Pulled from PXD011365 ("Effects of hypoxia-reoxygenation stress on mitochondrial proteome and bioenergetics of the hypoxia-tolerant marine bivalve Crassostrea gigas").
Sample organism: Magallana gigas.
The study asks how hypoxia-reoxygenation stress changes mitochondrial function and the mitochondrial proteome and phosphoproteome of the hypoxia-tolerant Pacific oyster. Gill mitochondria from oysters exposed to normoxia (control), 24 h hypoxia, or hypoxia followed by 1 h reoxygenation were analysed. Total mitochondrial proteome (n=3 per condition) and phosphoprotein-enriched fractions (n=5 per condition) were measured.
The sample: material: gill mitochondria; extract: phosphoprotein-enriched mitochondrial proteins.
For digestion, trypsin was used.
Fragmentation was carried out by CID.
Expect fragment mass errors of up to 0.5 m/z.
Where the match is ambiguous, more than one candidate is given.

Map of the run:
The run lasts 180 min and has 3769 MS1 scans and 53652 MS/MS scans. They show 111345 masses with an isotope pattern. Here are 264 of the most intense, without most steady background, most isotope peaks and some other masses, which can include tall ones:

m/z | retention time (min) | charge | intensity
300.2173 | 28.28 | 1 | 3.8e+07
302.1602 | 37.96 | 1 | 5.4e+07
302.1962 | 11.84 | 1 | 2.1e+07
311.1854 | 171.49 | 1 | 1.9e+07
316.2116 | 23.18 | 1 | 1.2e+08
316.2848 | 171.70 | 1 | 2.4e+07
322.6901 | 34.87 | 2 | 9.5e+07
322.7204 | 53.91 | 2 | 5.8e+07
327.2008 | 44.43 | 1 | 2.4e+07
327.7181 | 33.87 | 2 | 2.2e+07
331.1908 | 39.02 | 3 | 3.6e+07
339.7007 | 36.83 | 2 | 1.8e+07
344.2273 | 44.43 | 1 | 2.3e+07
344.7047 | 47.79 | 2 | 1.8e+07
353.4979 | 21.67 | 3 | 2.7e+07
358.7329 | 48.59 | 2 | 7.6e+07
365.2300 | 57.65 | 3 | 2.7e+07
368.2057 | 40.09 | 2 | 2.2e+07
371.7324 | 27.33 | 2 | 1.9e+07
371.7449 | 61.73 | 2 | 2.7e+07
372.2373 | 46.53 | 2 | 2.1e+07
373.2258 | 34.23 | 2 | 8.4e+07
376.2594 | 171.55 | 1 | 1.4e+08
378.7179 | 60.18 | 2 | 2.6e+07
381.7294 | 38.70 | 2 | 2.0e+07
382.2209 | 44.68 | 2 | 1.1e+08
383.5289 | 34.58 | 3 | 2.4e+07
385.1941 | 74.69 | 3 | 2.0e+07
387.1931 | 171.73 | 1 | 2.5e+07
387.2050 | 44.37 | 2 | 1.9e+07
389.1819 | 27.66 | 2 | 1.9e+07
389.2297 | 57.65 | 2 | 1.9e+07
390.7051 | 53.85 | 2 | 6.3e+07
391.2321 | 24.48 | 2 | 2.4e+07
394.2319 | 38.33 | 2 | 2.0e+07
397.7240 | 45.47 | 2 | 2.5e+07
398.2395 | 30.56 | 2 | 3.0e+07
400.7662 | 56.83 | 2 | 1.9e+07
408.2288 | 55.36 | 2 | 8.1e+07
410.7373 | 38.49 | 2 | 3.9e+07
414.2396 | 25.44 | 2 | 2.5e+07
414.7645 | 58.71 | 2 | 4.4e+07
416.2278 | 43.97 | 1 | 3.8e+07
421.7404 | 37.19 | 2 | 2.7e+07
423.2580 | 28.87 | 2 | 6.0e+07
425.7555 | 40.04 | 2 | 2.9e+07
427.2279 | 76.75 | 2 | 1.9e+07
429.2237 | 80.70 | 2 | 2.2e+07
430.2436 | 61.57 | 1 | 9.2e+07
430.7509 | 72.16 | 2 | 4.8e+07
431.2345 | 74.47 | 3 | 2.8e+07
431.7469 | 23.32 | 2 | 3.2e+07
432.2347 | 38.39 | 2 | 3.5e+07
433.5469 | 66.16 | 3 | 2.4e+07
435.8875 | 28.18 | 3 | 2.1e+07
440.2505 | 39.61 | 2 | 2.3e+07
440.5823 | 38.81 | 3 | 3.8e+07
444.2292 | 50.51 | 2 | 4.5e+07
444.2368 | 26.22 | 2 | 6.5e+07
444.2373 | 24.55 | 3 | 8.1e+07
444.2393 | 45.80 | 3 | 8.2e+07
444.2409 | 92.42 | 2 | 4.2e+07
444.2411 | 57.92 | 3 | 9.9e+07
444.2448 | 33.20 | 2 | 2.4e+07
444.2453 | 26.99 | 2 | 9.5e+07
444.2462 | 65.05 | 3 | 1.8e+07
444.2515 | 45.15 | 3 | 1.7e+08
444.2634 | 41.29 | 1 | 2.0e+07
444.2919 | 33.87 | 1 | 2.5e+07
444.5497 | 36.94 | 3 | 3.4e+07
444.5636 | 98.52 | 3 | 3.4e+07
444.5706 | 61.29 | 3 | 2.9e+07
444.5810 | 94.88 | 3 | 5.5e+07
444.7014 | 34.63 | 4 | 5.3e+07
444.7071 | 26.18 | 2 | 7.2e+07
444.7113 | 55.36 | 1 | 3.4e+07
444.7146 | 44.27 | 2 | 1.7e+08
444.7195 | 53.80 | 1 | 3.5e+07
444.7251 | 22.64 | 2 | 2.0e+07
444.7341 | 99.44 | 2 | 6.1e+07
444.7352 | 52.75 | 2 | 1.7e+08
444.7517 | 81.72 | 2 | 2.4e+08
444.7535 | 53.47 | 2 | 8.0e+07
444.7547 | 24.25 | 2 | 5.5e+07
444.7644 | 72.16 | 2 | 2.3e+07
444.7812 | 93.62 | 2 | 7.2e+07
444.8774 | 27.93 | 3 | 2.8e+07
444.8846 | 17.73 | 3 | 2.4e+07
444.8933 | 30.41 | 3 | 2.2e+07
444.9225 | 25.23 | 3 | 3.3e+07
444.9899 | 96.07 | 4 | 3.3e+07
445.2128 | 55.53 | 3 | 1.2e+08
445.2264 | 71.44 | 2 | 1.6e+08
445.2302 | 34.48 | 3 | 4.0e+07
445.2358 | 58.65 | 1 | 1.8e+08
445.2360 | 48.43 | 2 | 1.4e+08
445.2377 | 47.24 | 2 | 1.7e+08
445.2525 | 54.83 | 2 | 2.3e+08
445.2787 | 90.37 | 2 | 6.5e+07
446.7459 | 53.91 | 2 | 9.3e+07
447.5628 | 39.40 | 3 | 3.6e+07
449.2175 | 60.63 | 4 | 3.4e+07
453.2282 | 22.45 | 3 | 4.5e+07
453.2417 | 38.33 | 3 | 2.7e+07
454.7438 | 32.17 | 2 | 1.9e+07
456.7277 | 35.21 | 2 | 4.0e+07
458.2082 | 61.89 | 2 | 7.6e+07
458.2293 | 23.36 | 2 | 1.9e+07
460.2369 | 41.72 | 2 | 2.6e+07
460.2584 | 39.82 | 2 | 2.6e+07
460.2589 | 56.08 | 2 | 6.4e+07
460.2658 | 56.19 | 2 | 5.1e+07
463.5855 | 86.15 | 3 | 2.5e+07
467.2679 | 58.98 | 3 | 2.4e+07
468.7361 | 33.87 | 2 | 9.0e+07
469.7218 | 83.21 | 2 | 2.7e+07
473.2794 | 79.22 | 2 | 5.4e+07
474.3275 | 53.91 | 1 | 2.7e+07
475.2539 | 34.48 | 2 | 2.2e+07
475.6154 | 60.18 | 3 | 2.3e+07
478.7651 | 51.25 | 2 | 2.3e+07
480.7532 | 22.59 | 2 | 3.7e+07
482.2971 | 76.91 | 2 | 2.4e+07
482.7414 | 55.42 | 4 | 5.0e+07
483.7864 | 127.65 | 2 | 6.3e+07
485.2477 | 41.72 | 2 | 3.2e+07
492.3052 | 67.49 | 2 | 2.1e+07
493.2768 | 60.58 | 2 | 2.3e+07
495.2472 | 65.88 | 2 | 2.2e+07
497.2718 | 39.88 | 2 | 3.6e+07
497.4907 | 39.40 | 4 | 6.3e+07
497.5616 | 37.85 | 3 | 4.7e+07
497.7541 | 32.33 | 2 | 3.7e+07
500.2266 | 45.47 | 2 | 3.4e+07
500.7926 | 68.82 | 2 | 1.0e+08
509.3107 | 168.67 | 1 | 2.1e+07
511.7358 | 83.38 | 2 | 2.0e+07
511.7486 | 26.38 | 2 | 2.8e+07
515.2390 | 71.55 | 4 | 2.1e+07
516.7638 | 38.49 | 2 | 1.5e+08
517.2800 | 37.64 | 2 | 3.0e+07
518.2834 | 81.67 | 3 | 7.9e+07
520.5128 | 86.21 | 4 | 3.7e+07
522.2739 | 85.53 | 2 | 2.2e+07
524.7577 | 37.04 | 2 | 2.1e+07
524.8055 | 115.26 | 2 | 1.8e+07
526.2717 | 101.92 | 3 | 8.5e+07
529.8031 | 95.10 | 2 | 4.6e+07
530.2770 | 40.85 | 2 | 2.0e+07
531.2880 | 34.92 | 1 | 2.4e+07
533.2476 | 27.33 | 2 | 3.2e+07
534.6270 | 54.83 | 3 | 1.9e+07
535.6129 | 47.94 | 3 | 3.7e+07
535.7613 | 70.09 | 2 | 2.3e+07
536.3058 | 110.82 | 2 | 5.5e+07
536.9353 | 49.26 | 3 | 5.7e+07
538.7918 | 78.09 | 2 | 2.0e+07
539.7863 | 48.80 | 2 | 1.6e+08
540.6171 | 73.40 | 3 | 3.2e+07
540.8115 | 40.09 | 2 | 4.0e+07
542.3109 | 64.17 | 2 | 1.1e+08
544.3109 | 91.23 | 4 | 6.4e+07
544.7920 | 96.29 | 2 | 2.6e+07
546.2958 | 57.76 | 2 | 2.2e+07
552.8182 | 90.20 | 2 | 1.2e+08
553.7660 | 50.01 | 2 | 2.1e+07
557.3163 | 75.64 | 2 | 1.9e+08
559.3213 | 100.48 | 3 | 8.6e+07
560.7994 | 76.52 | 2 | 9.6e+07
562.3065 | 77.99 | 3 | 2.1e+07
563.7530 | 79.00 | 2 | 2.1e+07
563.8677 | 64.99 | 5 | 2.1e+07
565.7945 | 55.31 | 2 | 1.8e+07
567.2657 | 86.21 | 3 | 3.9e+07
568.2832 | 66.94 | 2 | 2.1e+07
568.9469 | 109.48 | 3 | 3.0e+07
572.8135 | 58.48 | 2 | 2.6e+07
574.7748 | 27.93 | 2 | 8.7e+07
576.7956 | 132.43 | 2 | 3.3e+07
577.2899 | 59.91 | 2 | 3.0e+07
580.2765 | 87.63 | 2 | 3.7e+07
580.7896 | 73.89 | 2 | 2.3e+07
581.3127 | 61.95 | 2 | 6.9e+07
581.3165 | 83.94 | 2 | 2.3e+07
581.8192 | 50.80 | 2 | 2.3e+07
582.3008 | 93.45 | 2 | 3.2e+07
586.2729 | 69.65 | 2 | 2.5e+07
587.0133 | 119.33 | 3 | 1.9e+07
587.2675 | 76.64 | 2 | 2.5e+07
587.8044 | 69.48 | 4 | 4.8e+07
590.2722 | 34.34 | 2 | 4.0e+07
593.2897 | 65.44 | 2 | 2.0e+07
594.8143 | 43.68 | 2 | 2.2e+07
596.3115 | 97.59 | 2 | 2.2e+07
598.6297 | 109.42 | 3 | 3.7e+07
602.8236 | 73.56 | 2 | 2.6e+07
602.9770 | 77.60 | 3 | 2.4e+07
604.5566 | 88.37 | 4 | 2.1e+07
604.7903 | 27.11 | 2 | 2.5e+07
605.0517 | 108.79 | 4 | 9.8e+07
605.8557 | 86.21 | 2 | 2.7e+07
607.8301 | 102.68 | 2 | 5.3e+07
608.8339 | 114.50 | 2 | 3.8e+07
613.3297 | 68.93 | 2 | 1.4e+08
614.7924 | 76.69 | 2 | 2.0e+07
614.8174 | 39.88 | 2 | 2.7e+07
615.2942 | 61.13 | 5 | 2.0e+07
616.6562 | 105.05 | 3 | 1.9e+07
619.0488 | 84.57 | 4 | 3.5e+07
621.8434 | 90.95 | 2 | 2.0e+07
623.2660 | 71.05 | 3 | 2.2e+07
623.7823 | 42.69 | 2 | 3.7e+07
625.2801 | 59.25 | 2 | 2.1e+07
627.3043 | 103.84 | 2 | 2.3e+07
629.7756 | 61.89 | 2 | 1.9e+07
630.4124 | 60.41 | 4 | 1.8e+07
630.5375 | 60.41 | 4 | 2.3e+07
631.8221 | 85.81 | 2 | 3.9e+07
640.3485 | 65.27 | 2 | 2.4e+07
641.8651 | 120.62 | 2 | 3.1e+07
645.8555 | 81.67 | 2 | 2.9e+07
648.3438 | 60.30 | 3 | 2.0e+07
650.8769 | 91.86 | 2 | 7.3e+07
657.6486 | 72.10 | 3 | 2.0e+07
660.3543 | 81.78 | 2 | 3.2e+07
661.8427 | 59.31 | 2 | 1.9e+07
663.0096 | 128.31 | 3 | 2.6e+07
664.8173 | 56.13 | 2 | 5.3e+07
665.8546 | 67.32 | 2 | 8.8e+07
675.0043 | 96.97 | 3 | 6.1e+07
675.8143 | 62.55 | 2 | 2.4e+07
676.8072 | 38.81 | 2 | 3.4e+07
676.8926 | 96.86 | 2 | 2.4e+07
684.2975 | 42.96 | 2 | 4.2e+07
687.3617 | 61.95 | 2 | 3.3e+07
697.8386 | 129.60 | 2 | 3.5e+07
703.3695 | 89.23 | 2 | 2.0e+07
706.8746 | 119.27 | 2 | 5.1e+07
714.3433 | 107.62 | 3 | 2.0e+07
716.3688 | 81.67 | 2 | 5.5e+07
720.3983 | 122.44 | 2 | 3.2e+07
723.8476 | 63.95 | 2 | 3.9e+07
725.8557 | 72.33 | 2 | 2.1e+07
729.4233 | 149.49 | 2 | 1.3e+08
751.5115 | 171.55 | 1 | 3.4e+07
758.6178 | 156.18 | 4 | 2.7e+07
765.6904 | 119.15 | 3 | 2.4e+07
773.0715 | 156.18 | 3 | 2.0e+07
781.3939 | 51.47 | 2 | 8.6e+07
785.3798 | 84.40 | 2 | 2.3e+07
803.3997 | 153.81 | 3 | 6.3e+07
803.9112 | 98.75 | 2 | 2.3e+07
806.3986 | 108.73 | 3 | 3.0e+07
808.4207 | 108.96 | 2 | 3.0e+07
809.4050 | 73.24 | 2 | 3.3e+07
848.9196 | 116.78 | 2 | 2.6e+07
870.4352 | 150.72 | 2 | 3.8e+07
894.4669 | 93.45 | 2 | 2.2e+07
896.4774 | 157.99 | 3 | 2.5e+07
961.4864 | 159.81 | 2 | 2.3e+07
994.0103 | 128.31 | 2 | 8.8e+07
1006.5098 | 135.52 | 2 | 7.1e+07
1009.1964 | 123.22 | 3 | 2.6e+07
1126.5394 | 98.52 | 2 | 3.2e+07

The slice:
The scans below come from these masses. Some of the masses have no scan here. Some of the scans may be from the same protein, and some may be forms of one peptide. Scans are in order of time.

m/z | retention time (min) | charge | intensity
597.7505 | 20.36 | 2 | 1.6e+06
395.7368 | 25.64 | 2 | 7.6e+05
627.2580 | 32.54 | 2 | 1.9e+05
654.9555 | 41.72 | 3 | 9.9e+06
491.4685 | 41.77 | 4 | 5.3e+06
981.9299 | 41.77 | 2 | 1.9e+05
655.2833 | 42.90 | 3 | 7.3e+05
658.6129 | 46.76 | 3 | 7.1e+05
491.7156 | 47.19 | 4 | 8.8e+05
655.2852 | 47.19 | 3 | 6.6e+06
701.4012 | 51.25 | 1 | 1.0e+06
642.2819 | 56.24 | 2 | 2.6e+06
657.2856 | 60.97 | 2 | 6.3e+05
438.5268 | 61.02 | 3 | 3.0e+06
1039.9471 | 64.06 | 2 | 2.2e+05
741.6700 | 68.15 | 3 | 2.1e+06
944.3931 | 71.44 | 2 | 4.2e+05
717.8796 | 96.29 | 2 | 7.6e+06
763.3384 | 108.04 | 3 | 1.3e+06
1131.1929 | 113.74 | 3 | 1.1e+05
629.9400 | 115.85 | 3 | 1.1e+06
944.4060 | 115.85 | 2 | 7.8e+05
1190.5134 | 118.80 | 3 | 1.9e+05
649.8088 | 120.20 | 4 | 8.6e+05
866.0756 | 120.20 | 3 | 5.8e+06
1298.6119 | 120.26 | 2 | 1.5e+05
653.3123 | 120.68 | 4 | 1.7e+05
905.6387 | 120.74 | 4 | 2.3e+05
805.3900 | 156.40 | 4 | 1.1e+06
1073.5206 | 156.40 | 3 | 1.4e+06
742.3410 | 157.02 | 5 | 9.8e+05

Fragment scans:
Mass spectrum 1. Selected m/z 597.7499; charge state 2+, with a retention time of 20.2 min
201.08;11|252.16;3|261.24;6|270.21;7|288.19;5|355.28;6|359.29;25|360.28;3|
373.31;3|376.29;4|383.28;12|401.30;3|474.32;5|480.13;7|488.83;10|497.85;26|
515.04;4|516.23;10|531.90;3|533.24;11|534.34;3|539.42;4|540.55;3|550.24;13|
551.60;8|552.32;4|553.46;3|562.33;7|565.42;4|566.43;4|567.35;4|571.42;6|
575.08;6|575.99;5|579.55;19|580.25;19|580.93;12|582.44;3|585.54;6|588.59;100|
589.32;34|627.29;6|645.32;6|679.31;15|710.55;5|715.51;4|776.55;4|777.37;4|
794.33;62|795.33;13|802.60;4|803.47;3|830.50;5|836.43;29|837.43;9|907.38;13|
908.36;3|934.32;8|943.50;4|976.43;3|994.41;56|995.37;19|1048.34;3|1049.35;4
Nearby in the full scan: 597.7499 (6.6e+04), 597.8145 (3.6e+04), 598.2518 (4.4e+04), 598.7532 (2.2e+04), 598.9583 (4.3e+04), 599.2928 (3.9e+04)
Interpreted peaks: 261.24: y2 +NK, 376.29: y3 +D, 550.24: y4 +C[Propionamide], 679.31: y5 +E, 794.33: y6 +D, 907.38: y7 +I, 994.41: y8 +S, 497.85: y8 2+, 562.33: y9 2+ +E, 201.08: b2 +AE, 288.19: b3 +S, 401.30: b4 +I, 516.23: b5 +D, 645.32: b6 +E, 934.32: b8 +C[Propionamide]D, 1048.34: b9 +N, 533.24: y4-NH3, 777.37: y6-NH3, 976.43: y8-H2O, 488.83: y8-H2O 2+, 270.21: b3-H2O, 383.28: b4-H2O, 627.29: b6-H2O, 588.59: prec-H2O 2+, 534.34: y4-NH3 isotope, 795.33: y6 isotope, 908.36: y7 isotope, 995.37: y8 isotope
Hits: {"AESIDEC[Propionamide]DNK": 0.90}

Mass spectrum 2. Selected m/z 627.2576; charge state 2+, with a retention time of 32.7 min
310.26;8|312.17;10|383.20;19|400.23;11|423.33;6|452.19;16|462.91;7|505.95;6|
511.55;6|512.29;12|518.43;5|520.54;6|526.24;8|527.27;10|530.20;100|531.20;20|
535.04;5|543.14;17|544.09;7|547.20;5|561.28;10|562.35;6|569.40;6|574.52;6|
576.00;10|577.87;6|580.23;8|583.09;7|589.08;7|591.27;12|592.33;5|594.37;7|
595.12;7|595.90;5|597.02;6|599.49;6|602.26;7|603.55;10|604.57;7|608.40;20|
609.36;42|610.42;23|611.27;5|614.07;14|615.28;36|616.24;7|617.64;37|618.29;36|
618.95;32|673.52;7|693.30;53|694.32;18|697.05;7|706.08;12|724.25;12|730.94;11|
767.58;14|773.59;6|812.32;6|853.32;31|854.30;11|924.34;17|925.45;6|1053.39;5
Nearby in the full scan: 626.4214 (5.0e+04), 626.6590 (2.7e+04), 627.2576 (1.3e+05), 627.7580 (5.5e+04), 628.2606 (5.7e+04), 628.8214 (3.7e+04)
Interpreted peaks: 530.20: y4, 693.30: y5 +Y, 853.32: y6 +C[Carbamidomethyl], 924.34: y7 +A, 1053.39: y8 +E, 527.27: y8 2+, 561.28: b5, 724.25: b6 +Y, 512.29: y4-H2O, 312.17: b3-H2O, 383.20: b4-H2O, 543.14: b5-H2O, 618.29: prec-H2O 2+, 531.20: y4 isotope, 544.09: b5-H2O isotope, 694.32: y5 isotope, 854.30: y6 isotope, 925.45: y7 isotope
Hits: {"EAEAC[Carbamidomethyl]YPEER": 0.99}

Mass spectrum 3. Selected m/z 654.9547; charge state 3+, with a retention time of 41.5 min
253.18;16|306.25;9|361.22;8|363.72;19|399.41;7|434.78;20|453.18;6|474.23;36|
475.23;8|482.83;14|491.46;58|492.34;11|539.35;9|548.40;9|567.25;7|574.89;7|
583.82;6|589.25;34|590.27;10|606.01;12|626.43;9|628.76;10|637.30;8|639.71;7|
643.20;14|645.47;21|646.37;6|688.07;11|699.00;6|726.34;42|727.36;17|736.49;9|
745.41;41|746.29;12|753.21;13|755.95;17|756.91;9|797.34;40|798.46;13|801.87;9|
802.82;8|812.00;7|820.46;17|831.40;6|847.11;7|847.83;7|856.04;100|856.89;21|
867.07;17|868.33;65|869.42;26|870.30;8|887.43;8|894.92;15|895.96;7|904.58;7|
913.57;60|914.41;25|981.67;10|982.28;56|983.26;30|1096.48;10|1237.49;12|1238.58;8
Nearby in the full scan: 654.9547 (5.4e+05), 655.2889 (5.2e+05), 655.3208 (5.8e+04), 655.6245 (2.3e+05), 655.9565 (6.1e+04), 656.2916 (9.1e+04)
Interpreted peaks: 361.22: y3 +GER, 474.23: y4 +I, 589.25: y5 +D, 726.34: y6 +H, 363.72: y6 2+, 797.34: y7 +A, 399.41: y7 2+, 868.33: y8 +A, 491.46: y9 2+ +I, 1096.48: y10 +D, 606.01: y11 2+ +N, 699.00: y13 2+ +GE, 755.95: y14 2+ +N, 820.46: y15 2+ +E, 856.04: y16 2+ +A, 913.57: y17 2+ +D, 253.18: b2 +HD, 453.18: b4 +AE, 567.25: b5 +N, 753.21: b7 +GE, 982.28: b9 +ND, 548.40: b10 2+ +I, 583.82: b11 2+ +A, 1237.49: b12 +A, 688.07: b13 2+ +H, 745.41: b14 2+ +D, 801.87: b15 2+ +I, 894.92: b17 2+ +GE, 904.58: y17-H2O 2+, 539.35: b10-H2O 2+, 574.89: b11-H2O 2+, 736.49: b14-H2O 2+, 475.23: y4 isotope, 590.27: y5 isotope, 727.36: y6 isotope, 798.46: y7 isotope, 869.42: y8 isotope, 983.26: b9 isotope, 1238.58: b12 isotope
Hits: {"HDAENGENDIAAHDIGER": 0.99}

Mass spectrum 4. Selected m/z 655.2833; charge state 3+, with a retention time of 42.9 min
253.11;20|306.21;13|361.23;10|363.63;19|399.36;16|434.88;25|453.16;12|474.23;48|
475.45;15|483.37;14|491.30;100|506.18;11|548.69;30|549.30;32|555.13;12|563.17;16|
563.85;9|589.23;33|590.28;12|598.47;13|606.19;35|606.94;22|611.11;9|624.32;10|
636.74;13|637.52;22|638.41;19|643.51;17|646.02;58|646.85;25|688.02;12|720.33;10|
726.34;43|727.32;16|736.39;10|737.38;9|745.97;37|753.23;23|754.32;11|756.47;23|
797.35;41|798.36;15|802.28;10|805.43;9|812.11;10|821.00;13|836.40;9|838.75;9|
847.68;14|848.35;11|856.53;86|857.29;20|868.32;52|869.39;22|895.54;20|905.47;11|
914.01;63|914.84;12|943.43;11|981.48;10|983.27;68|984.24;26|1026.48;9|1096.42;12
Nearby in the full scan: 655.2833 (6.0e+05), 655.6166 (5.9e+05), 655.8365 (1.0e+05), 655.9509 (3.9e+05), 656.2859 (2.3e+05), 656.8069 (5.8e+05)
Compared with scan 3, this peptide measures about 0.99 Da heavier. The peaks in common include scan 3's y5, y6, y6 2+, y7, y7 2+, y9 2+, y16 2+ and y17 2+.
Interpreted peaks: 361.23: y3 +GER, 474.23: y4 +I, 589.23: y5 +D, 726.34: y6 +H, 363.63: y6 2+, 797.35: y7 +A, 399.36: y7 2+, 981.48: y9 +IA, 491.30: y9 2+, 756.47: y14 2+, 821.00: y15 2+ +E, 856.53: y16 2+ +A, 914.01: y17 2+ +D, 253.11: b2 +HD, 453.16: b4 +AE, 624.32: b6 +NG, 753.23: b7 +E, 983.27: b9 +N[Deamidated]D, 745.97: b14 2+, 802.28: b15 2+ +I, 895.54: b17 2+ +GE, 434.88: y8 2+ or b8 2+, 548.69: b10 2+ or y10 2+, 606.19: y11 2+ or b6-H2O, 868.32: y8 or b8, 1096.42: b10 or y10, 590.28: y5 isotope, 727.32: y6 isotope, 754.32: b7 isotope, 798.36: y7 isotope, 984.24: b9 isotope
Hits: {"HDAENGEN[Deamidated]DIAAHDIGER": 0.75, "HDAEN[Deamidated]GENDIAAHDIGER": 0.15}
The site of the modification is ambiguous.

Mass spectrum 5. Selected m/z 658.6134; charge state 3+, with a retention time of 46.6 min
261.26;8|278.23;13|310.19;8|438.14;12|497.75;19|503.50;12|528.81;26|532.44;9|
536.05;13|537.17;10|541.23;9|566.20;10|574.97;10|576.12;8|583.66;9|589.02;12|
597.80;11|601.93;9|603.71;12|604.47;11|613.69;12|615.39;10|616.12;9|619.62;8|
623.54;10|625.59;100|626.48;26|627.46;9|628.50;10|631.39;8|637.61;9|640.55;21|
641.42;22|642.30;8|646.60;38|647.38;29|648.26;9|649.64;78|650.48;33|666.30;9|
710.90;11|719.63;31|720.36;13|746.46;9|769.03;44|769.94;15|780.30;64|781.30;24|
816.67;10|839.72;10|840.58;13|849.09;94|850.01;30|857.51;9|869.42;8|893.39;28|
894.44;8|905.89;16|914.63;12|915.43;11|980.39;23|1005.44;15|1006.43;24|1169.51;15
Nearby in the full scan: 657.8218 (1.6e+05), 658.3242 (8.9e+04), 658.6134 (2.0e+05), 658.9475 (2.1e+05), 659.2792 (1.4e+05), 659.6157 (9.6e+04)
Interpreted peaks: 261.26: y2 +NK, 780.30: y6, 893.39: y7 +I, 980.39: y8 +S, 769.03: y13 2+, 849.09: y14 2+ +C[Carbamidomethyl], 278.23: b2 +YN, 438.14: b3 +C[Carbamidomethyl], 666.30: b5 +VE, 497.75: b8 2+ +KAE, 541.23: b9 2+ +S, 597.80: b10 2+ +I, 857.51: b14 2+, 914.63: b15 2+ +N, 532.44: b9-H2O 2+, 719.63: y12 2+ or b12 2+, 781.30: y6 isotope, 894.44: y7 isotope
Hits: {"YNC[Carbamidomethyl]VEKAESIDEC[Carbamidomethyl]DNK": 0.99}

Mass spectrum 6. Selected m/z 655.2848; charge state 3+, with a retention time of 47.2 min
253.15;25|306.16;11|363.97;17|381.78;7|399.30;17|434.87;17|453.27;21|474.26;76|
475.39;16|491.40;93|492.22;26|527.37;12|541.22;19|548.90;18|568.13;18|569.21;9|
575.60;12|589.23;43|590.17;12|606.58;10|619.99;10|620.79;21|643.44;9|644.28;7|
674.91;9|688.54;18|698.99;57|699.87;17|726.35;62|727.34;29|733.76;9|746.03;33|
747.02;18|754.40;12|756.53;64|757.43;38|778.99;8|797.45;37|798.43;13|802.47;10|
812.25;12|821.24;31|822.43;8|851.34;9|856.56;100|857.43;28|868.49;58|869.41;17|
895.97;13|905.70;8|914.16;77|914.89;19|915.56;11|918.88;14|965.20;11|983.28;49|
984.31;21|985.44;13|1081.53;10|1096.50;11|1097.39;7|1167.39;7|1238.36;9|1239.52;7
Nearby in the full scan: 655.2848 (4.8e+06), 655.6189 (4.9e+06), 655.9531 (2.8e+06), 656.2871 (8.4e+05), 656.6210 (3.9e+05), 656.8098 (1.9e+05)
Relative to scan 3, the neutral mass is about 0.99 Da heavier. Shared peaks include that scan's y5, y6, y6 2+, y7, y7 2+, y8, y9 2+ and y13 2+.
Interpreted peaks: 474.26: y4, 589.23: y5 +D, 726.35: y6 +H, 363.97: y6 2+, 797.45: y7 +A, 399.30: y7 2+, 868.49: y8 +A, 491.40: y9 2+ +I, 698.99: y13 2+, 756.53: y14 2+ +N[Deamidated], 821.24: y15 2+ +E, 856.56: y16 2+ +A, 914.16: y17 2+ +D, 253.15: b2 +HD, 453.27: b4 +AE, 568.13: b5 +N[Deamidated], 754.40: b7 +GE, 983.28: b9 +ND, 1167.39: b11 +IA, 1238.36: b12 +A, 619.99: b12 2+, 688.54: b13 2+ +H, 746.03: b14 2+ +D, 802.47: b15 2+ +I, 306.16: b3-H2O, 434.87: b8 2+ or y8 2+, 548.90: b10 2+ or y10 2+, 851.34: b8-NH3 or y8-NH3, 1096.50: y10 or b10, 475.39: y4 isotope, 590.17: y5 isotope, 727.34: y6 isotope, 798.43: y7 isotope, 869.41: y8 isotope, 984.31: b9 isotope, 1239.52: b12 isotope
Hits: {"HDAEN[Deamidated]GENDIAAHDIGER": 0.95}

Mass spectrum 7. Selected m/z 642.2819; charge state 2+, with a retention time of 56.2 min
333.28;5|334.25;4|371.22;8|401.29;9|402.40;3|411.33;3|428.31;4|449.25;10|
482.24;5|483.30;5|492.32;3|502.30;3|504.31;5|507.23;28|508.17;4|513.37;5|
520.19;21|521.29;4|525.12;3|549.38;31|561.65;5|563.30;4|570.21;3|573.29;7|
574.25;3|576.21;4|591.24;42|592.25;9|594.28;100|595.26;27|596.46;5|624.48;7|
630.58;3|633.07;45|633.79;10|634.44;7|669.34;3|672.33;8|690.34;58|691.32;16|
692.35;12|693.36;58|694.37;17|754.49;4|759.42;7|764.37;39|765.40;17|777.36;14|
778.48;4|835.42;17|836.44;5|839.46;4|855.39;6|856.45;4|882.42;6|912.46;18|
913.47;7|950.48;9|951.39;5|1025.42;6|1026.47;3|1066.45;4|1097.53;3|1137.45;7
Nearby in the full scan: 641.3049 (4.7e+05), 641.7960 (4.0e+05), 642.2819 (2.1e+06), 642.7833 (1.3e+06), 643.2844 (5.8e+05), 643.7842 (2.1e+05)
Interpreted peaks: 333.28: y3 +DAK, 507.23: y4 +C[Propionamide], 594.28: y5 +S, 693.36: y6 +V, 764.37: y7 +A, 835.42: y8 +A, 950.48: y9 +D, 1097.53: y10 +F, 549.38: y10 2+, 449.25: b4, 520.19: b5 +A, 591.24: b6 +A, 690.34: b7 +V, 777.36: b8 +S, 951.39: b9 +C[Propionamide], 1066.45: b10 +D, 1137.45: b11 +A, 576.21: y5-H2O, 502.30: b5-H2O, 573.29: b6-H2O, 672.33: b7-H2O, 759.42: b8-H2O, 492.32: a5, 563.30: a6, 633.07: prec-H2O 2+, 508.17: y4 isotope, 521.29: b5 isotope, 592.25: b6 isotope, 595.26: y5 isotope, 691.32: b7 isotope, 694.37: y6 isotope, 765.40: y7 isotope, 778.48: b8 isotope, 836.44: y8 isotope
Hits: {"ADFDAAVSC[Propionamide]DAK": 0.90}

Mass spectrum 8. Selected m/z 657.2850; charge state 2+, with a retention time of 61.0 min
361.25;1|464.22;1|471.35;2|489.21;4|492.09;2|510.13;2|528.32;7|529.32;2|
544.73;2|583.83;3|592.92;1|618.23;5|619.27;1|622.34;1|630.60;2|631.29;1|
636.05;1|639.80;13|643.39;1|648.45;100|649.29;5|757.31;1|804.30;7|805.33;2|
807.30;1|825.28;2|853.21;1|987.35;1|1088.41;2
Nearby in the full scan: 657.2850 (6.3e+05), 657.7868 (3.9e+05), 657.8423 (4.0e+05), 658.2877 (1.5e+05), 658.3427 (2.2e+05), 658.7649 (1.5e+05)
Interpreted peaks: 489.21: y4, 618.23: y5 +E, 804.30: y6 +W, 528.32: y8 2+ +NH, 825.28: b6, 583.83: y9-H2O 2+, 807.30: b6-H2O, 648.45: prec-H2O 2+, 619.27: y5 isotope, 805.33: y6 isotope
Hits: {"EENHWEGAWR": 0.99}

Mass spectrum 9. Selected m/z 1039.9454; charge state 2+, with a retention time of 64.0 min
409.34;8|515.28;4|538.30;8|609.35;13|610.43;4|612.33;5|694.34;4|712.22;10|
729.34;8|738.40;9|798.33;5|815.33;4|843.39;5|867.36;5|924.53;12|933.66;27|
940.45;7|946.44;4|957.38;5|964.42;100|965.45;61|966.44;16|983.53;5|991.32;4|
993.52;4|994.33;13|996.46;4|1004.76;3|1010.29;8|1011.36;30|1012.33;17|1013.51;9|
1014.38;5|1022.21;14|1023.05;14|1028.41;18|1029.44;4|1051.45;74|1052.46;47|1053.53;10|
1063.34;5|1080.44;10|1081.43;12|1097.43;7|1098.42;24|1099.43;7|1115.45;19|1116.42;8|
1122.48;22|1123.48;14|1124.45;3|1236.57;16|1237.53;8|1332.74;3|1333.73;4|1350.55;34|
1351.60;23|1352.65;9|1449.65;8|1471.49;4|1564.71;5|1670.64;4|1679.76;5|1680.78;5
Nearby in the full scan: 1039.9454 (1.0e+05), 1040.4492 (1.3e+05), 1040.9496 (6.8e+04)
Interpreted peaks: 409.34: y3 +AYR, 538.30: y4 +E, 609.35: y5 +A, 738.40: y6 +E, 867.36: y7 +E, 964.42: y8 +P, 1051.45: y9 +S, 1122.48: y10 +A, 1236.57: y11 +N, 1350.55: y12 +N, 1449.65: y13 +V, 1564.71: y14 +D, 1679.76: y15 +D, 933.66: y17 2+ +GE, 515.28: b5, 729.34: b7 +DV, 843.39: b8 +N, 957.38: b9 +N, 1028.41: b10 +A, 1115.45: b11 +S, 1670.64: b16, 946.44: y8-H2O, 924.53: y17-H2O 2+, 612.33: b6-H2O, 712.22: b7-NH3, 940.45: b9-NH3, 1010.29: b10-H2O, 1011.36: b10-NH3, 1097.43: b11-H2O, 1098.42: b11-NH3, 815.33: a8, 610.43: y5 isotope, 965.45: y8 isotope, 1012.33: b10-NH3 isotope, 1029.44: b10 isotope, 1052.46: y9 isotope, 1099.43: b11-NH3 isotope, 1116.42: b11 isotope, 1123.48: y10 isotope, 1237.53: y11 isotope, 1351.60: y12 isotope, 1680.78: y15 isotope
Hits: {"NVGEDDVNNASPEEAEAYR": 0.99}

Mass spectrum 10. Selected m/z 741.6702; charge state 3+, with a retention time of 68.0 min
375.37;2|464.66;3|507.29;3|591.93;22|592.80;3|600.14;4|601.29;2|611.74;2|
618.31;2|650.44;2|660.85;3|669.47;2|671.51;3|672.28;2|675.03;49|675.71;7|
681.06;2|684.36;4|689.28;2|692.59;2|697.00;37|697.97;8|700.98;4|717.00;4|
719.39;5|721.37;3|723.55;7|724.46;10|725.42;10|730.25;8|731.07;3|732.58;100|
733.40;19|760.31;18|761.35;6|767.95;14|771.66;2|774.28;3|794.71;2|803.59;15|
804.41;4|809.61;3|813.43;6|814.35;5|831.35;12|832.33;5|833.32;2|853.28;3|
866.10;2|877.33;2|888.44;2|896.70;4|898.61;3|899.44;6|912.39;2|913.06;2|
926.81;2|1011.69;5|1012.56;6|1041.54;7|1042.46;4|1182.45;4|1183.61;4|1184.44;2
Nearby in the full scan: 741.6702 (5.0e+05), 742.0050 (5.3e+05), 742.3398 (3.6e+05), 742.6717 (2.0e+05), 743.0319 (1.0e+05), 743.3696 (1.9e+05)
Interpreted peaks: 899.44: y7, 1182.45: y10 +PEG, 591.93: y10 2+, 697.00: y12 2+ +PL, 732.58: y13 2+ +A, 767.95: y14 2+ +A, 803.59: y15 2+ +A, 618.31: b6, 689.28: b7 +A, 760.31: b8 +A, 831.35: b9 +A, 1041.54: b11 +PL, 761.35: b8 isotope, 832.33: b9 isotope, 1042.46: b11 isotope
Hits: {"NTESSVAAAPLPEGYND[Methyl]GC[Carbamidomethyl]TR": 0.30, "NTESSVAAAPLPEGYNDGC[Carbamidomethyl]TR[Methyl]": 0.05, "other": 0.65}
The site of the modification is ambiguous.

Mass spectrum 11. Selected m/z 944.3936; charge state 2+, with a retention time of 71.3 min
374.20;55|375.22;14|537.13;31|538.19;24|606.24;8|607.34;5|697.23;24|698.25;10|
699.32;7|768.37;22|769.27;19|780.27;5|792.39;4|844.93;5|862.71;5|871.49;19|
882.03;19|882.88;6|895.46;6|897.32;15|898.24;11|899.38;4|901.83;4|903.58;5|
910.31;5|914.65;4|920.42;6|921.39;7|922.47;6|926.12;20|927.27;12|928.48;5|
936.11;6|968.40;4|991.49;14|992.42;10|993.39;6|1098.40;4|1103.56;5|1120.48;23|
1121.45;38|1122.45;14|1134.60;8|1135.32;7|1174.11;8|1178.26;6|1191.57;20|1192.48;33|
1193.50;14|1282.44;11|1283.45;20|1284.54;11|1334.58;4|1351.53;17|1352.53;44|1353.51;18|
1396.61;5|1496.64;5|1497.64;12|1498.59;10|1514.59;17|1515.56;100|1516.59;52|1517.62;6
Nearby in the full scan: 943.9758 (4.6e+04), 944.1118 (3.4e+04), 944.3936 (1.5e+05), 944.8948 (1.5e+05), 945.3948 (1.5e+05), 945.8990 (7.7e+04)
Interpreted peaks: 374.20: y3 +PEE, 537.13: y4 +Y, 697.23: y5 +C[Carbamidomethyl], 768.37: y6 +A, 897.32: y7 +E, 968.40: y8 +A, 1282.44: y11 +GKE, 606.24: b5, 920.42: b8 +GKE, 991.49: b9 +A, 1120.48: b10 +E, 1191.57: b11 +A, 1351.53: b12 +C[Carbamidomethyl], 1514.59: b13 +Y, 1103.56: b10-NH3, 1334.58: b12-NH3, 1496.64: b13-H2O, 1497.64: b13-NH3, 375.22: y3 isotope, 698.25: y5 isotope, 898.24: y7 isotope, 992.42: b9 isotope, 1498.59: b13-NH3 isotope
Hits: {"EAEYIGKEAEAC[Carbamidomethyl]YPEE": 0.90}

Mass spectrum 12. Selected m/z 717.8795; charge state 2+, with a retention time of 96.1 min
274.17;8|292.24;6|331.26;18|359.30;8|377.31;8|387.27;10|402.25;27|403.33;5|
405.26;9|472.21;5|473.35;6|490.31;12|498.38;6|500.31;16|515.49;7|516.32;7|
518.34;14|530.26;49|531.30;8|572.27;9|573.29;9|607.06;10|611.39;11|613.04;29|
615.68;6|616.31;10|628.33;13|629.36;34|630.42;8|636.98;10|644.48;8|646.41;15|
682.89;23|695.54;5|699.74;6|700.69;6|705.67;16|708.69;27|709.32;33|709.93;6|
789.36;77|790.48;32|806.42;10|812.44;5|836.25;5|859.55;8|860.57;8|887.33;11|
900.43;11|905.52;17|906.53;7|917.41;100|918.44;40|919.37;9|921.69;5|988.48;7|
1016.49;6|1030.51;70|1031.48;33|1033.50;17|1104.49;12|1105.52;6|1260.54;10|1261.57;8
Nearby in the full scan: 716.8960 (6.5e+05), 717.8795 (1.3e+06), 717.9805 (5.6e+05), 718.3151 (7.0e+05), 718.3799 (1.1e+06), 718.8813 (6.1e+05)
Interpreted peaks: 274.17: y2 +VR, 331.26: y3 +G, 402.25: y4 +A, 530.26: y5 +Q, 629.36: y6 +V, 789.36: y7 +C[Carbamidomethyl], 917.41: y8 +Q, 1030.51: y9 +L, 572.27: y10 2+ +I, 616.31: y11 2+ +S, 644.48: y12 2+ +G, 292.24: b3 +FGS, 405.26: b4 +I, 518.34: b5 +L, 646.41: b6 +Q, 806.42: b7 +C[Carbamidomethyl], 905.52: b8 +V, 1033.50: b9 +Q, 1104.49: b10 +A, 1260.54: b12 +GV, 611.39: y6-H2O, 900.43: y8-NH3, 387.27: b4-H2O, 500.31: b5-H2O, 628.33: b6-H2O, 1016.49: b9-NH3, 490.31: a5, 709.32: prec-H2O 2+, 403.33: y4 isotope, 531.30: y5 isotope, 630.42: y6 isotope, 790.48: y7 isotope, 906.53: b8 isotope, 918.44: y8 isotope, 1031.48: y9 isotope, 1105.52: b10 isotope, 1261.57: b12 isotope
Hits: {"FGSILQC[Carbamidomethyl]VQAGVR": 0.99}

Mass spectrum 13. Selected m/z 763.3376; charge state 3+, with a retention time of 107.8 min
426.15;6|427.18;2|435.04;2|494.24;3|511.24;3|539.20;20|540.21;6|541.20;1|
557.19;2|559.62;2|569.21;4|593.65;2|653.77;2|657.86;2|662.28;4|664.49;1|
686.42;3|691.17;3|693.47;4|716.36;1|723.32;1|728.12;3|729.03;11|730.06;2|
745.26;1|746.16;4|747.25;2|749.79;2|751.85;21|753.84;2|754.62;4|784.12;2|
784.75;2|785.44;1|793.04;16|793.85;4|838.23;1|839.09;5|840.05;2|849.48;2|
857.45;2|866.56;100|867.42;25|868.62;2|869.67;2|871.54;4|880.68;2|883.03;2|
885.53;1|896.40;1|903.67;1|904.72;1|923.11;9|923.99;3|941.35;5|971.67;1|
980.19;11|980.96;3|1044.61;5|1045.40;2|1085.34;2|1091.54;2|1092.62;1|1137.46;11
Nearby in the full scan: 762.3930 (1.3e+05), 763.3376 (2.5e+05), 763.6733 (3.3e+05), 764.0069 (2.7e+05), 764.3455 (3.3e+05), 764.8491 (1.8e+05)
Interpreted peaks: 657.86: y10 2+, 693.47: y11 2+ +A, 729.03: y12 2+ +A, 793.04: y13 2+ +Q, 866.56: y14 2+ +F, 923.11: y15 2+ +I, 980.19: y16 2+ +N, 1044.61: y17 2+ +E, 871.54: b15 2+, 426.15: b4-H2O, 539.20: b5-H2O, 427.18: b4-H2O isotope
Hits: {"EAENIFQAAEEC[Carbamidomethyl]YGEKE[Methyl]EK": 0.20, "EAENIFQAAEEC[Carbamidomethyl]YGEKEE[Methyl]K": 0.20, "EAENIFQAAEEC[Carbamidomethyl]YGE[Methyl]KEEK": 0.20, "EAENIFQAAEE[Methyl]C[Carbamidomethyl]YGEKEEK": 0.10, "other": 0.30}
The site of the modification is ambiguous.

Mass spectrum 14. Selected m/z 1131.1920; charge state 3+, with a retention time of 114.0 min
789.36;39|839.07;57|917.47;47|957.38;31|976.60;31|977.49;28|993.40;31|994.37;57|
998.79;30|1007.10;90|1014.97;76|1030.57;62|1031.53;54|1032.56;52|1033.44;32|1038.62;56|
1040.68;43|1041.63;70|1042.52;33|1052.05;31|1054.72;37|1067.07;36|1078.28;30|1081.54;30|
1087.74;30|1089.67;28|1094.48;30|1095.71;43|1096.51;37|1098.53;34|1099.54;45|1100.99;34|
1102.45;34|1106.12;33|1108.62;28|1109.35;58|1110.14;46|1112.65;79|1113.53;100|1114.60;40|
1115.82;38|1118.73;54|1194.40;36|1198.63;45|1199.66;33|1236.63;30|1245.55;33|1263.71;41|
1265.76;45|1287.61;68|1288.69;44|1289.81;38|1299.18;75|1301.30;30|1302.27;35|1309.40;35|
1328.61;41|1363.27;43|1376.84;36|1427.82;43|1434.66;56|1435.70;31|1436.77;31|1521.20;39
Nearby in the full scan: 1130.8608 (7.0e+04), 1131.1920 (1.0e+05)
Interpreted peaks: 789.36: y7, 917.47: y8 +Q, 1030.57: y9 +L, 1287.61: y12 +GSI, 1434.66: y13 +F, 839.07: y15 2+ +NK, 976.60: y17 2+ +C[Carbamidomethyl]D, 1098.53: y19 2+ +DE, 1198.63: y21 2+ +SI, 994.37: b8, 1194.40: b10 +SI, 1052.05: b17 2+, 1301.30: b22 2+, 1089.67: y19-H2O 2+, 1288.69: y12 isotope, 1435.70: y13 isotope
Hits: {"YNC[Carbamidomethyl]VEKAESIDEC[Carbamidomethyl]DNKFGSILQC[Carbamidomethyl]VQAGVR with an M+2 precursor": 0.85, "other": 0.15}

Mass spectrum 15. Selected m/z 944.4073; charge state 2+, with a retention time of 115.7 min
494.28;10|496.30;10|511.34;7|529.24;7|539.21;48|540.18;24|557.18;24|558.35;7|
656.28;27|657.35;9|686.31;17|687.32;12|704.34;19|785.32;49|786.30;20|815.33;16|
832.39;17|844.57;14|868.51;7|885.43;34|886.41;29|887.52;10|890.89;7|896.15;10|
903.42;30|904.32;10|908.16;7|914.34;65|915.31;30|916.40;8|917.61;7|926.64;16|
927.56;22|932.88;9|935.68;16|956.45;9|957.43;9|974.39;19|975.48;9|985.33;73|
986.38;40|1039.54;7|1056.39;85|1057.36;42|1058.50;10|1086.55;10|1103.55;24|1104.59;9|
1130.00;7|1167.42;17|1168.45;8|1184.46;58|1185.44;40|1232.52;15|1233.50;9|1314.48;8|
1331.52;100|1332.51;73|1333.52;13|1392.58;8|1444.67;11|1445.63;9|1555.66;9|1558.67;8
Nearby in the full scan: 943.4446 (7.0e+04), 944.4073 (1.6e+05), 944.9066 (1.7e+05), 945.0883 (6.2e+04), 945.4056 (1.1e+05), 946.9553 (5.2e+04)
Interpreted peaks: 496.30: y4, 656.28: y5 +C[Carbamidomethyl], 785.32: y6 +E, 914.34: y7 +E, 985.33: y8 +A, 1056.39: y9 +A, 1184.46: y10 +Q, 1331.52: y11 +F, 1444.67: y12 +I, 1558.67: y13 +N, 844.57: y14 2+ +E, 557.18: b5, 704.34: b6 +F, 832.39: b7 +Q, 903.42: b8 +A, 974.39: b9 +A, 1103.55: b10 +E, 1232.52: b11 +E, 1392.58: b12 +C[Carbamidomethyl], 1555.66: b13 +Y, 1167.42: y10-NH3, 1314.48: y11-NH3, 539.21: b5-H2O, 686.31: b6-H2O, 815.33: b7-NH3, 885.43: b8-H2O, 956.45: b9-H2O, 957.43: b9-NH3, 529.24: a5, 935.68: prec-H2O 2+, 558.35: b5 isotope, 657.35: y5 isotope, 786.30: y6 isotope, 904.32: b8 isotope, 915.31: y7 isotope, 975.48: b9 isotope, 986.38: y8 isotope, 1057.36: y9 isotope, 1104.59: b10 isotope, 1168.45: y10-NH3 isotope, 1185.44: y10 isotope, 1233.50: b11 isotope, 1332.51: y11 isotope, 1445.63: y12 isotope
Hits: {"EAENIFQAAEEC[Carbamidomethyl]YGEK": 0.99}

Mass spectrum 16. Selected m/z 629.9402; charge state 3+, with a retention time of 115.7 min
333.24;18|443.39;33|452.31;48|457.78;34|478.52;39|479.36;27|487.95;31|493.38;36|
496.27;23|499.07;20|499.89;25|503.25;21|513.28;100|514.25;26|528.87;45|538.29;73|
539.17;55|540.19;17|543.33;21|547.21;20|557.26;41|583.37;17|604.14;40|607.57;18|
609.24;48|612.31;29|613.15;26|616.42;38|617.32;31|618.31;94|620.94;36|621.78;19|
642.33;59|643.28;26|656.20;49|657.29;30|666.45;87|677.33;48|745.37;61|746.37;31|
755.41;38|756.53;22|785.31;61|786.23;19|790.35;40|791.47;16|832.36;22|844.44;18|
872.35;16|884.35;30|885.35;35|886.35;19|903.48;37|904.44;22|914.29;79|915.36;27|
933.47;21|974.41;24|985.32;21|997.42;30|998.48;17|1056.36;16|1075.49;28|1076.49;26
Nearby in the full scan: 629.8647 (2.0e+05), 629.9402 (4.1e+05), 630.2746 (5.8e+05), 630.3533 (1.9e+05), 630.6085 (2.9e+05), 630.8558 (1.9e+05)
Same neutral mass as scan 15, at another charge and at about the same time. Recurring here: scan 15's b9, y4, y5, y6, y7, y8, y9 and y14 2+.
Interpreted peaks: 333.24: y3 +GEK, 496.27: y4 +Y, 656.20: y5 +C[Carbamidomethyl], 785.31: y6 +E, 914.29: y7 +E, 985.32: y8 +A, 493.38: y8 2+, 1056.36: y9 +A, 528.87: y9 2+, 666.45: y11 2+ +FQ, 844.44: y14 2+ +ENI, 557.26: b5, 832.36: b7 +FQ, 903.48: b8 +A, 452.31: b8 2+, 974.41: b9 +A, 487.95: b9 2+, 443.39: b8-H2O 2+, 543.33: b10-H2O 2+, 786.23: y6 isotope, 904.44: b8 isotope, 915.36: y7 isotope
Hits: {"EAENIFQAAEEC[Carbamidomethyl]YGEK": 0.99}

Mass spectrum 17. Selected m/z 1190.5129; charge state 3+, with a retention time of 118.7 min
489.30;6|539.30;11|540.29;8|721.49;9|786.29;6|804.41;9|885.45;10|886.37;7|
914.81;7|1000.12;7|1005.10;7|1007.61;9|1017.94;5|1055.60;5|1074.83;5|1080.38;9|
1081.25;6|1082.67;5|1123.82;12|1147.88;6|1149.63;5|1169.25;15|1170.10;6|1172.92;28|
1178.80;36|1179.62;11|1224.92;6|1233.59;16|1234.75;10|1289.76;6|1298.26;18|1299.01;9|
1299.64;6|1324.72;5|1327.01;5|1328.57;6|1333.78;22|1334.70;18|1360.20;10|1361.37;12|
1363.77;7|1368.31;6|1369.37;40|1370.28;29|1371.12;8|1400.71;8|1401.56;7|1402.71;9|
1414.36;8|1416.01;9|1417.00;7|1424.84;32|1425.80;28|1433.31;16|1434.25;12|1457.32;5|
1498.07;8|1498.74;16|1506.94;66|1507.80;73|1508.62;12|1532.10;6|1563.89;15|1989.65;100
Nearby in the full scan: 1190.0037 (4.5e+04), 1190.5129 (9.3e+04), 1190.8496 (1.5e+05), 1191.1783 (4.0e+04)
Interpreted peaks: 489.30: y4, 804.41: y6 +WE, 721.49: y11 2+, 914.81: y14 2+ +KEE, 1007.61: y16 2+ +GE, 1169.25: y18 2+ +C[Carbamidomethyl]Y, 1233.59: y19 2+ +E, 1298.26: y20 2+ +E, 1333.78: y21 2+ +A, 1369.37: y22 2+ +A, 1433.31: y23 2+ +Q, 1506.94: y24 2+ +F, 1005.10: y24 3+, 1123.82: y27 3+ +ENI, 1000.12: b17 2+, 1324.72: y21-H2O 2+, 1360.20: y22-H2O 2+, 539.30: b5-H2O, 885.45: b8-H2O
Hits: {"EAENIFQAAEEC[Carbamidomethyl]YGEKEEKEENHWEGAWR with an M+1 precursor": 0.65, "EAENIFQAAEEC[Carbamidomethyl]YGEKEEKEEN[Deamidated]HWEGAWR": 0.10, "EAENIFQ[Deamidated]AAEEC[Carbamidomethyl]YGEKEEKEENHWEGAWR": 0.05, "other": 0.20}

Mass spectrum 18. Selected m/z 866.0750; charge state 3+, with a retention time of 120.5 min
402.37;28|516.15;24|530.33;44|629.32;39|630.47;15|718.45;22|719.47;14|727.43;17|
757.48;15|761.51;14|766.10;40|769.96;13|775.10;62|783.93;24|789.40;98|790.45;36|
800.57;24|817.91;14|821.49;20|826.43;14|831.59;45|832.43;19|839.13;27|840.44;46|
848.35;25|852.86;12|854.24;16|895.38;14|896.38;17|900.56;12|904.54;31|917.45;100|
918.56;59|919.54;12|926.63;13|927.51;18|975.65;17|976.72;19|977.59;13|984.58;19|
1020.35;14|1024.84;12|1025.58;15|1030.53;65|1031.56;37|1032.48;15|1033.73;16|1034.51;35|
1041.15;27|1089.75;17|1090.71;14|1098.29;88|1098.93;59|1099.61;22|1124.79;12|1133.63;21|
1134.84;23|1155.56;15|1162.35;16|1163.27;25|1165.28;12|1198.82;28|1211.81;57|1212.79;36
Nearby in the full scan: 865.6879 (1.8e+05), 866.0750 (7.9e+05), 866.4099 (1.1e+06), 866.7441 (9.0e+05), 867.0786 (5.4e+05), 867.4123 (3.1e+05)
Against scan 12, the neutral mass is about 1161.46 Da heavier. Recurring here: that scan's y4, y5, y6, y7, y8 and y9.
Interpreted peaks: 402.37: y4, 530.33: y5 +Q, 629.32: y6 +V, 789.40: y7 +C[Carbamidomethyl], 917.45: y8 +Q, 1030.53: y9 +L, 839.13: y15 2+, 976.72: y17 2+ +C[Carbamidomethyl]D, 1041.15: y18 2+ +E, 1098.93: y19 2+ +D, 1198.82: y21 2+ +SI, 516.15: b5, 727.43: b13 2+, 783.93: b14 2+ +I, 840.44: b15 2+ +L, 904.54: b16 2+ +Q, 984.58: b17 2+ +C[Carbamidomethyl], 1133.63: b20 2+ +VQA, 1211.81: b22 2+ +GV, 831.59: b15-H2O 2+, 895.38: b16-H2O 2+, 1162.35: b21 2+ or b10, 630.47: y6 isotope, 790.45: y7 isotope, 918.56: y8 isotope, 1031.56: y9 isotope
Hits: {"AESIDEC[Carbamidomethyl]DNKFGSILQC[Carbamidomethyl]VQAGVR": 0.99}

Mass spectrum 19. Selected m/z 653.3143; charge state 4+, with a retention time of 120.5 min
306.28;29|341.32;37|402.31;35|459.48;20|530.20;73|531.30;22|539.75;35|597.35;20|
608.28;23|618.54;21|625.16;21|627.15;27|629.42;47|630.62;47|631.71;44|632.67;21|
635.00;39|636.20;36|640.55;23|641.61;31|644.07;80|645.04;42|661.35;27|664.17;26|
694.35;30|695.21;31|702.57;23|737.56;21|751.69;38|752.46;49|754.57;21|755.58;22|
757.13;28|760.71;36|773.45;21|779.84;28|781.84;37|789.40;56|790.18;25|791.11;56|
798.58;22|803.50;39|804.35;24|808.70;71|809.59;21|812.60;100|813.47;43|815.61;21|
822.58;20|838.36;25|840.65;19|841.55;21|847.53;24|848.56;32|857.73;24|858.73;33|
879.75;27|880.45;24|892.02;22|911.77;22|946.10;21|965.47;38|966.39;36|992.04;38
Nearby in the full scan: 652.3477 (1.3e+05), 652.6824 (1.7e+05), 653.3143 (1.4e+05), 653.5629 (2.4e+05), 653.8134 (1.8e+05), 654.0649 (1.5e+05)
Interpreted peaks: none
Hits: unidentified

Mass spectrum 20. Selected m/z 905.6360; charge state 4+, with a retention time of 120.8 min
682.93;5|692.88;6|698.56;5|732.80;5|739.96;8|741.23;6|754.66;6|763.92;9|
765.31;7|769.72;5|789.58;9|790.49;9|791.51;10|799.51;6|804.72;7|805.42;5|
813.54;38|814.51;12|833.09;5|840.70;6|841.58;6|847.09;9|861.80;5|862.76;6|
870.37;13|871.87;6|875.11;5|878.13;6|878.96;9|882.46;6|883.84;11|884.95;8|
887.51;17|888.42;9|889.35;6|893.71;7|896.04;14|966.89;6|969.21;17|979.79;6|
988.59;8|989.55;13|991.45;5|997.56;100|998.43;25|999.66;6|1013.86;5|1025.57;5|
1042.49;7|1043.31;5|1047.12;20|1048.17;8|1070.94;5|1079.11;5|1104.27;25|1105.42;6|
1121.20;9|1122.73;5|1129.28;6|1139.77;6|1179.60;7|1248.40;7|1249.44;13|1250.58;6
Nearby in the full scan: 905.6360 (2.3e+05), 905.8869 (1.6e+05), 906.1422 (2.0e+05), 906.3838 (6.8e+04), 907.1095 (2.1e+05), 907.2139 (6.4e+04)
Interpreted peaks: 1179.60: y10, 739.96: y13 2+ +NNA, 789.58: y14 2+ +V, 847.09: y15 2+ +D, 969.21: y17 2+ +ED, 997.56: y18 2+ +G, 1047.12: y19 2+ +V, 1104.27: y20 2+ +N, 1249.44: b11, 763.92: b13 2+ +YN, 813.54: b14 2+ +V, 988.59: y18-H2O 2+
Hits: {"SEGDFDHWFGAYNVGEDDVNNASPEEAEAYRK with an M+1 precursor": 0.75, "SEGDFDHWFGAYN[Deamidated]VGEDDVNNASPEEAEAYRK": 0.05, "other": 0.20}
The 1 Da shift has two readings: isotope or deamidation.

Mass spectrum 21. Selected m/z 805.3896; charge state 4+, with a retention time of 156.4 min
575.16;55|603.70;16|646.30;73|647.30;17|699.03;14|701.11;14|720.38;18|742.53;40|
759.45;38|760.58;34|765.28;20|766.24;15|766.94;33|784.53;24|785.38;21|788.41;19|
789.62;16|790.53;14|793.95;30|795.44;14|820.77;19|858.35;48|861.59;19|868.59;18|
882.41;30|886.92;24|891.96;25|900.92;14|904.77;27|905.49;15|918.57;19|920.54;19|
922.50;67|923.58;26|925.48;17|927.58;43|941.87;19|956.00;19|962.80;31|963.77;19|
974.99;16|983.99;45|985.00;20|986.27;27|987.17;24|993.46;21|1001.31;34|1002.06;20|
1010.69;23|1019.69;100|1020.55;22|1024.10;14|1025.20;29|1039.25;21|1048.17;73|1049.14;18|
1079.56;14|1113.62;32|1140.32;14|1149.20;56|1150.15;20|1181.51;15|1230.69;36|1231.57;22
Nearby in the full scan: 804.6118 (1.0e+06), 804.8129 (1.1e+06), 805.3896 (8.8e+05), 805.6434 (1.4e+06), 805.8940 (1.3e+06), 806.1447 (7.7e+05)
Interpreted peaks: 575.16: y5, 646.30: y6 +A, 759.45: y7 +L, 922.50: y8 +Y, 993.46: y9 +A, 1181.51: y11 +GM, 868.59: y17 2+, 941.87: y18 2+ +M[Oxidation], 742.53: b13 2+, 891.96: b16 2+ +IGE, 927.58: b17 2+ +A, 983.99: b18 2+ +I, 1019.69: b19 2+ +A, 1048.17: b20 2+ +G, 1113.62: b21 2+ +M, 1149.20: b22 2+ +A, 1230.69: b23 2+ +Y, 905.49: y8-NH3, 647.30: y6 isotope, 923.58: y8 isotope
Hits: {"VLTEAGTKEDEYM[Oxidation]IGEAIAGMAYLAELDAK": 0.90}

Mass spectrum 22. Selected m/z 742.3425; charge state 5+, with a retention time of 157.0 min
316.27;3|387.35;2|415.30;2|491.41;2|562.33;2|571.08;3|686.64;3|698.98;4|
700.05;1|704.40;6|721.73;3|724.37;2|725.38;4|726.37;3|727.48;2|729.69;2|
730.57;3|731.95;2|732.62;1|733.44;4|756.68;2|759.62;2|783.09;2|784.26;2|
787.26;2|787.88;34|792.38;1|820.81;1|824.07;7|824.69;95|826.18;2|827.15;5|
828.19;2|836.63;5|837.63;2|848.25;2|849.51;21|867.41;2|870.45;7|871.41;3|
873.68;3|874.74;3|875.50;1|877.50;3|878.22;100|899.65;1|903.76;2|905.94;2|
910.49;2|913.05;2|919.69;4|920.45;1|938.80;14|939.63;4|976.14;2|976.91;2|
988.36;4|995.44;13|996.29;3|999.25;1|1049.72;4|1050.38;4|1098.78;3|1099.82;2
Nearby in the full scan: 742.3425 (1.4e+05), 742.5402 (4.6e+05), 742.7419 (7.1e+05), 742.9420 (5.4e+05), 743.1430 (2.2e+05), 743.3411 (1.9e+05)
Interpreted peaks: 938.80: y26 3+, 995.44: y28 3+ +GL, 316.27: b3 +AED, 415.30: b4 +V, 725.38: b6 +FY, 877.50: b8-H2O
Hits: {"AEDVFYGLGFMMALAKHDAEN[Deamidated]GENDIAAHDIGER": 0.60, "AEDVFYGLGFMMALAKHDAENGENDIAAHDIGER with an M+1 precursor": 0.20, "AEDVFYGLGFMMALAKHDAENGEN[Deamidated]DIAAHDIGER": 0.05, "other": 0.15}

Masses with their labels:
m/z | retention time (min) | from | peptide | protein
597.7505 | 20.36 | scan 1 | AESIDEC[Propionamide]DNK | Uncharacterized protein (A0A8W8M9W7)
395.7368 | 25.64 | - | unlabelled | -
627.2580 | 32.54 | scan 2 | EAEAC[Carbamidomethyl]YPEER | Uncharacterized protein (A0A8W8M9W7)
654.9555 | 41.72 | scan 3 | HDAENGENDIAAHDIGER | Uncharacterized protein (A0A8W8M9W7)
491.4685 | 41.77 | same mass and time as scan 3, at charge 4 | HDAENGENDIAAHDIGER | Uncharacterized protein (A0A8W8M9W7)
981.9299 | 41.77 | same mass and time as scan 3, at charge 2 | HDAENGENDIAAHDIGER | Uncharacterized protein (A0A8W8M9W7)
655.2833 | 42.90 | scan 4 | HDAENGEN[Deamidated]DIAAHDIGER (site uncertain) | Uncharacterized protein (A0A8W8M9W7)
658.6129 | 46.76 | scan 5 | YNC[Carbamidomethyl]VEKAESIDEC[Carbamidomethyl]DNK | Uncharacterized protein (A0A8W8M9W7)
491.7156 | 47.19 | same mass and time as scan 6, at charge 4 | HDAEN[Deamidated]GENDIAAHDIGER | Uncharacterized protein (A0A8W8M9W7)
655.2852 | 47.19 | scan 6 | HDAEN[Deamidated]GENDIAAHDIGER | Uncharacterized protein (A0A8W8M9W7)
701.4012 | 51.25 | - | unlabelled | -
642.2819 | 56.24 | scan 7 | ADFDAAVSC[Propionamide]DAK | Uncharacterized protein (A0A8W8M9W7)
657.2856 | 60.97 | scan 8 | EENHWEGAWR | Uncharacterized protein (A0A8W8M9W7)
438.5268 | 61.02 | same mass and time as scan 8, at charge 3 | EENHWEGAWR | Uncharacterized protein (A0A8W8M9W7)
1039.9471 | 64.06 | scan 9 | NVGEDDVNNASPEEAEAYR | Uncharacterized protein (A0A8W8M9W7)
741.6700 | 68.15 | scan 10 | NTESSVAAAPLPEGYND[Methyl]GC[Carbamidomethyl]TR (only a guess) | Uncharacterized protein (A0A8W8M9W7), if the peptide is right
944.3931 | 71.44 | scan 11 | EAEYIGKEAEAC[Carbamidomethyl]YPEE | Uncharacterized protein (A0A8W8M9W7)
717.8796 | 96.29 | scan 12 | FGSILQC[Carbamidomethyl]VQAGVR | Uncharacterized protein (A0A8W8M9W7)
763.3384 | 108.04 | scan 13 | EAENIFQAAEEC[Carbamidomethyl]YGEKE[Methyl]EK (only a guess) | Uncharacterized protein (A0A8W8M9W7), if the peptide is right
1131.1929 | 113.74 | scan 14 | YNC[Carbamidomethyl]VEKAESIDEC[Carbamidomethyl]DNKFGSILQC[Carbamidomethyl]VQAGVR with an M+2 precursor | Uncharacterized protein (A0A8W8M9W7)
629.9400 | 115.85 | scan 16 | EAENIFQAAEEC[Carbamidomethyl]YGEK | Uncharacterized protein (A0A8W8M9W7)
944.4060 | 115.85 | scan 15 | EAENIFQAAEEC[Carbamidomethyl]YGEK | Uncharacterized protein (A0A8W8M9W7)
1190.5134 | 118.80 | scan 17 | EAENIFQAAEEC[Carbamidomethyl]YGEKEEKEENHWEGAWR with an M+1 precursor (uncertain) | Uncharacterized protein (A0A8W8M9W7), if the peptide is right
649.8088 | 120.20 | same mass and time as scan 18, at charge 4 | AESIDEC[Carbamidomethyl]DNKFGSILQC[Carbamidomethyl]VQAGVR | Uncharacterized protein (A0A8W8M9W7)
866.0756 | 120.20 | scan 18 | AESIDEC[Carbamidomethyl]DNKFGSILQC[Carbamidomethyl]VQAGVR | Uncharacterized protein (A0A8W8M9W7)
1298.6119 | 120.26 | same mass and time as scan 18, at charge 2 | AESIDEC[Carbamidomethyl]DNKFGSILQC[Carbamidomethyl]VQAGVR | Uncharacterized protein (A0A8W8M9W7)
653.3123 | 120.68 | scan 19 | unlabelled | -
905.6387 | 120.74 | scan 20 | SEGDFDHWFGAYNVGEDDVNNASPEEAEAYRK with an M+1 precursor (uncertain) | Uncharacterized protein (A0A8W8M9W7), if the peptide is right
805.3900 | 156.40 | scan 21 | VLTEAGTKEDEYM[Oxidation]IGEAIAGMAYLAELDAK | Uncharacterized protein (A0A8W8M9W7)
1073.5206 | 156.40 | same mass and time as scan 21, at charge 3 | VLTEAGTKEDEYM[Oxidation]IGEAIAGMAYLAELDAK | Uncharacterized protein (A0A8W8M9W7)
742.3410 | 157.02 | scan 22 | AEDVFYGLGFMMALAKHDAEN[Deamidated]GENDIAAHDIGER (modification uncertain) | Uncharacterized protein (A0A8W8M9W7)

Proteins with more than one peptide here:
- Scans 1, 2, 3, 4, 5, 6, 7, 8, 9, 11, 12, 14, 15, 16, 18, 21 and 22: 14 peptides of Uncharacterized protein (A0A8W8M9W7, Magallana gigas). These scans cover residues 34-52, 77-139, 169-184, 188-197, 232-261, 283-294 and 335-351 of its 388 residues. Scans 10, 13, 17 and 20 may belong here too.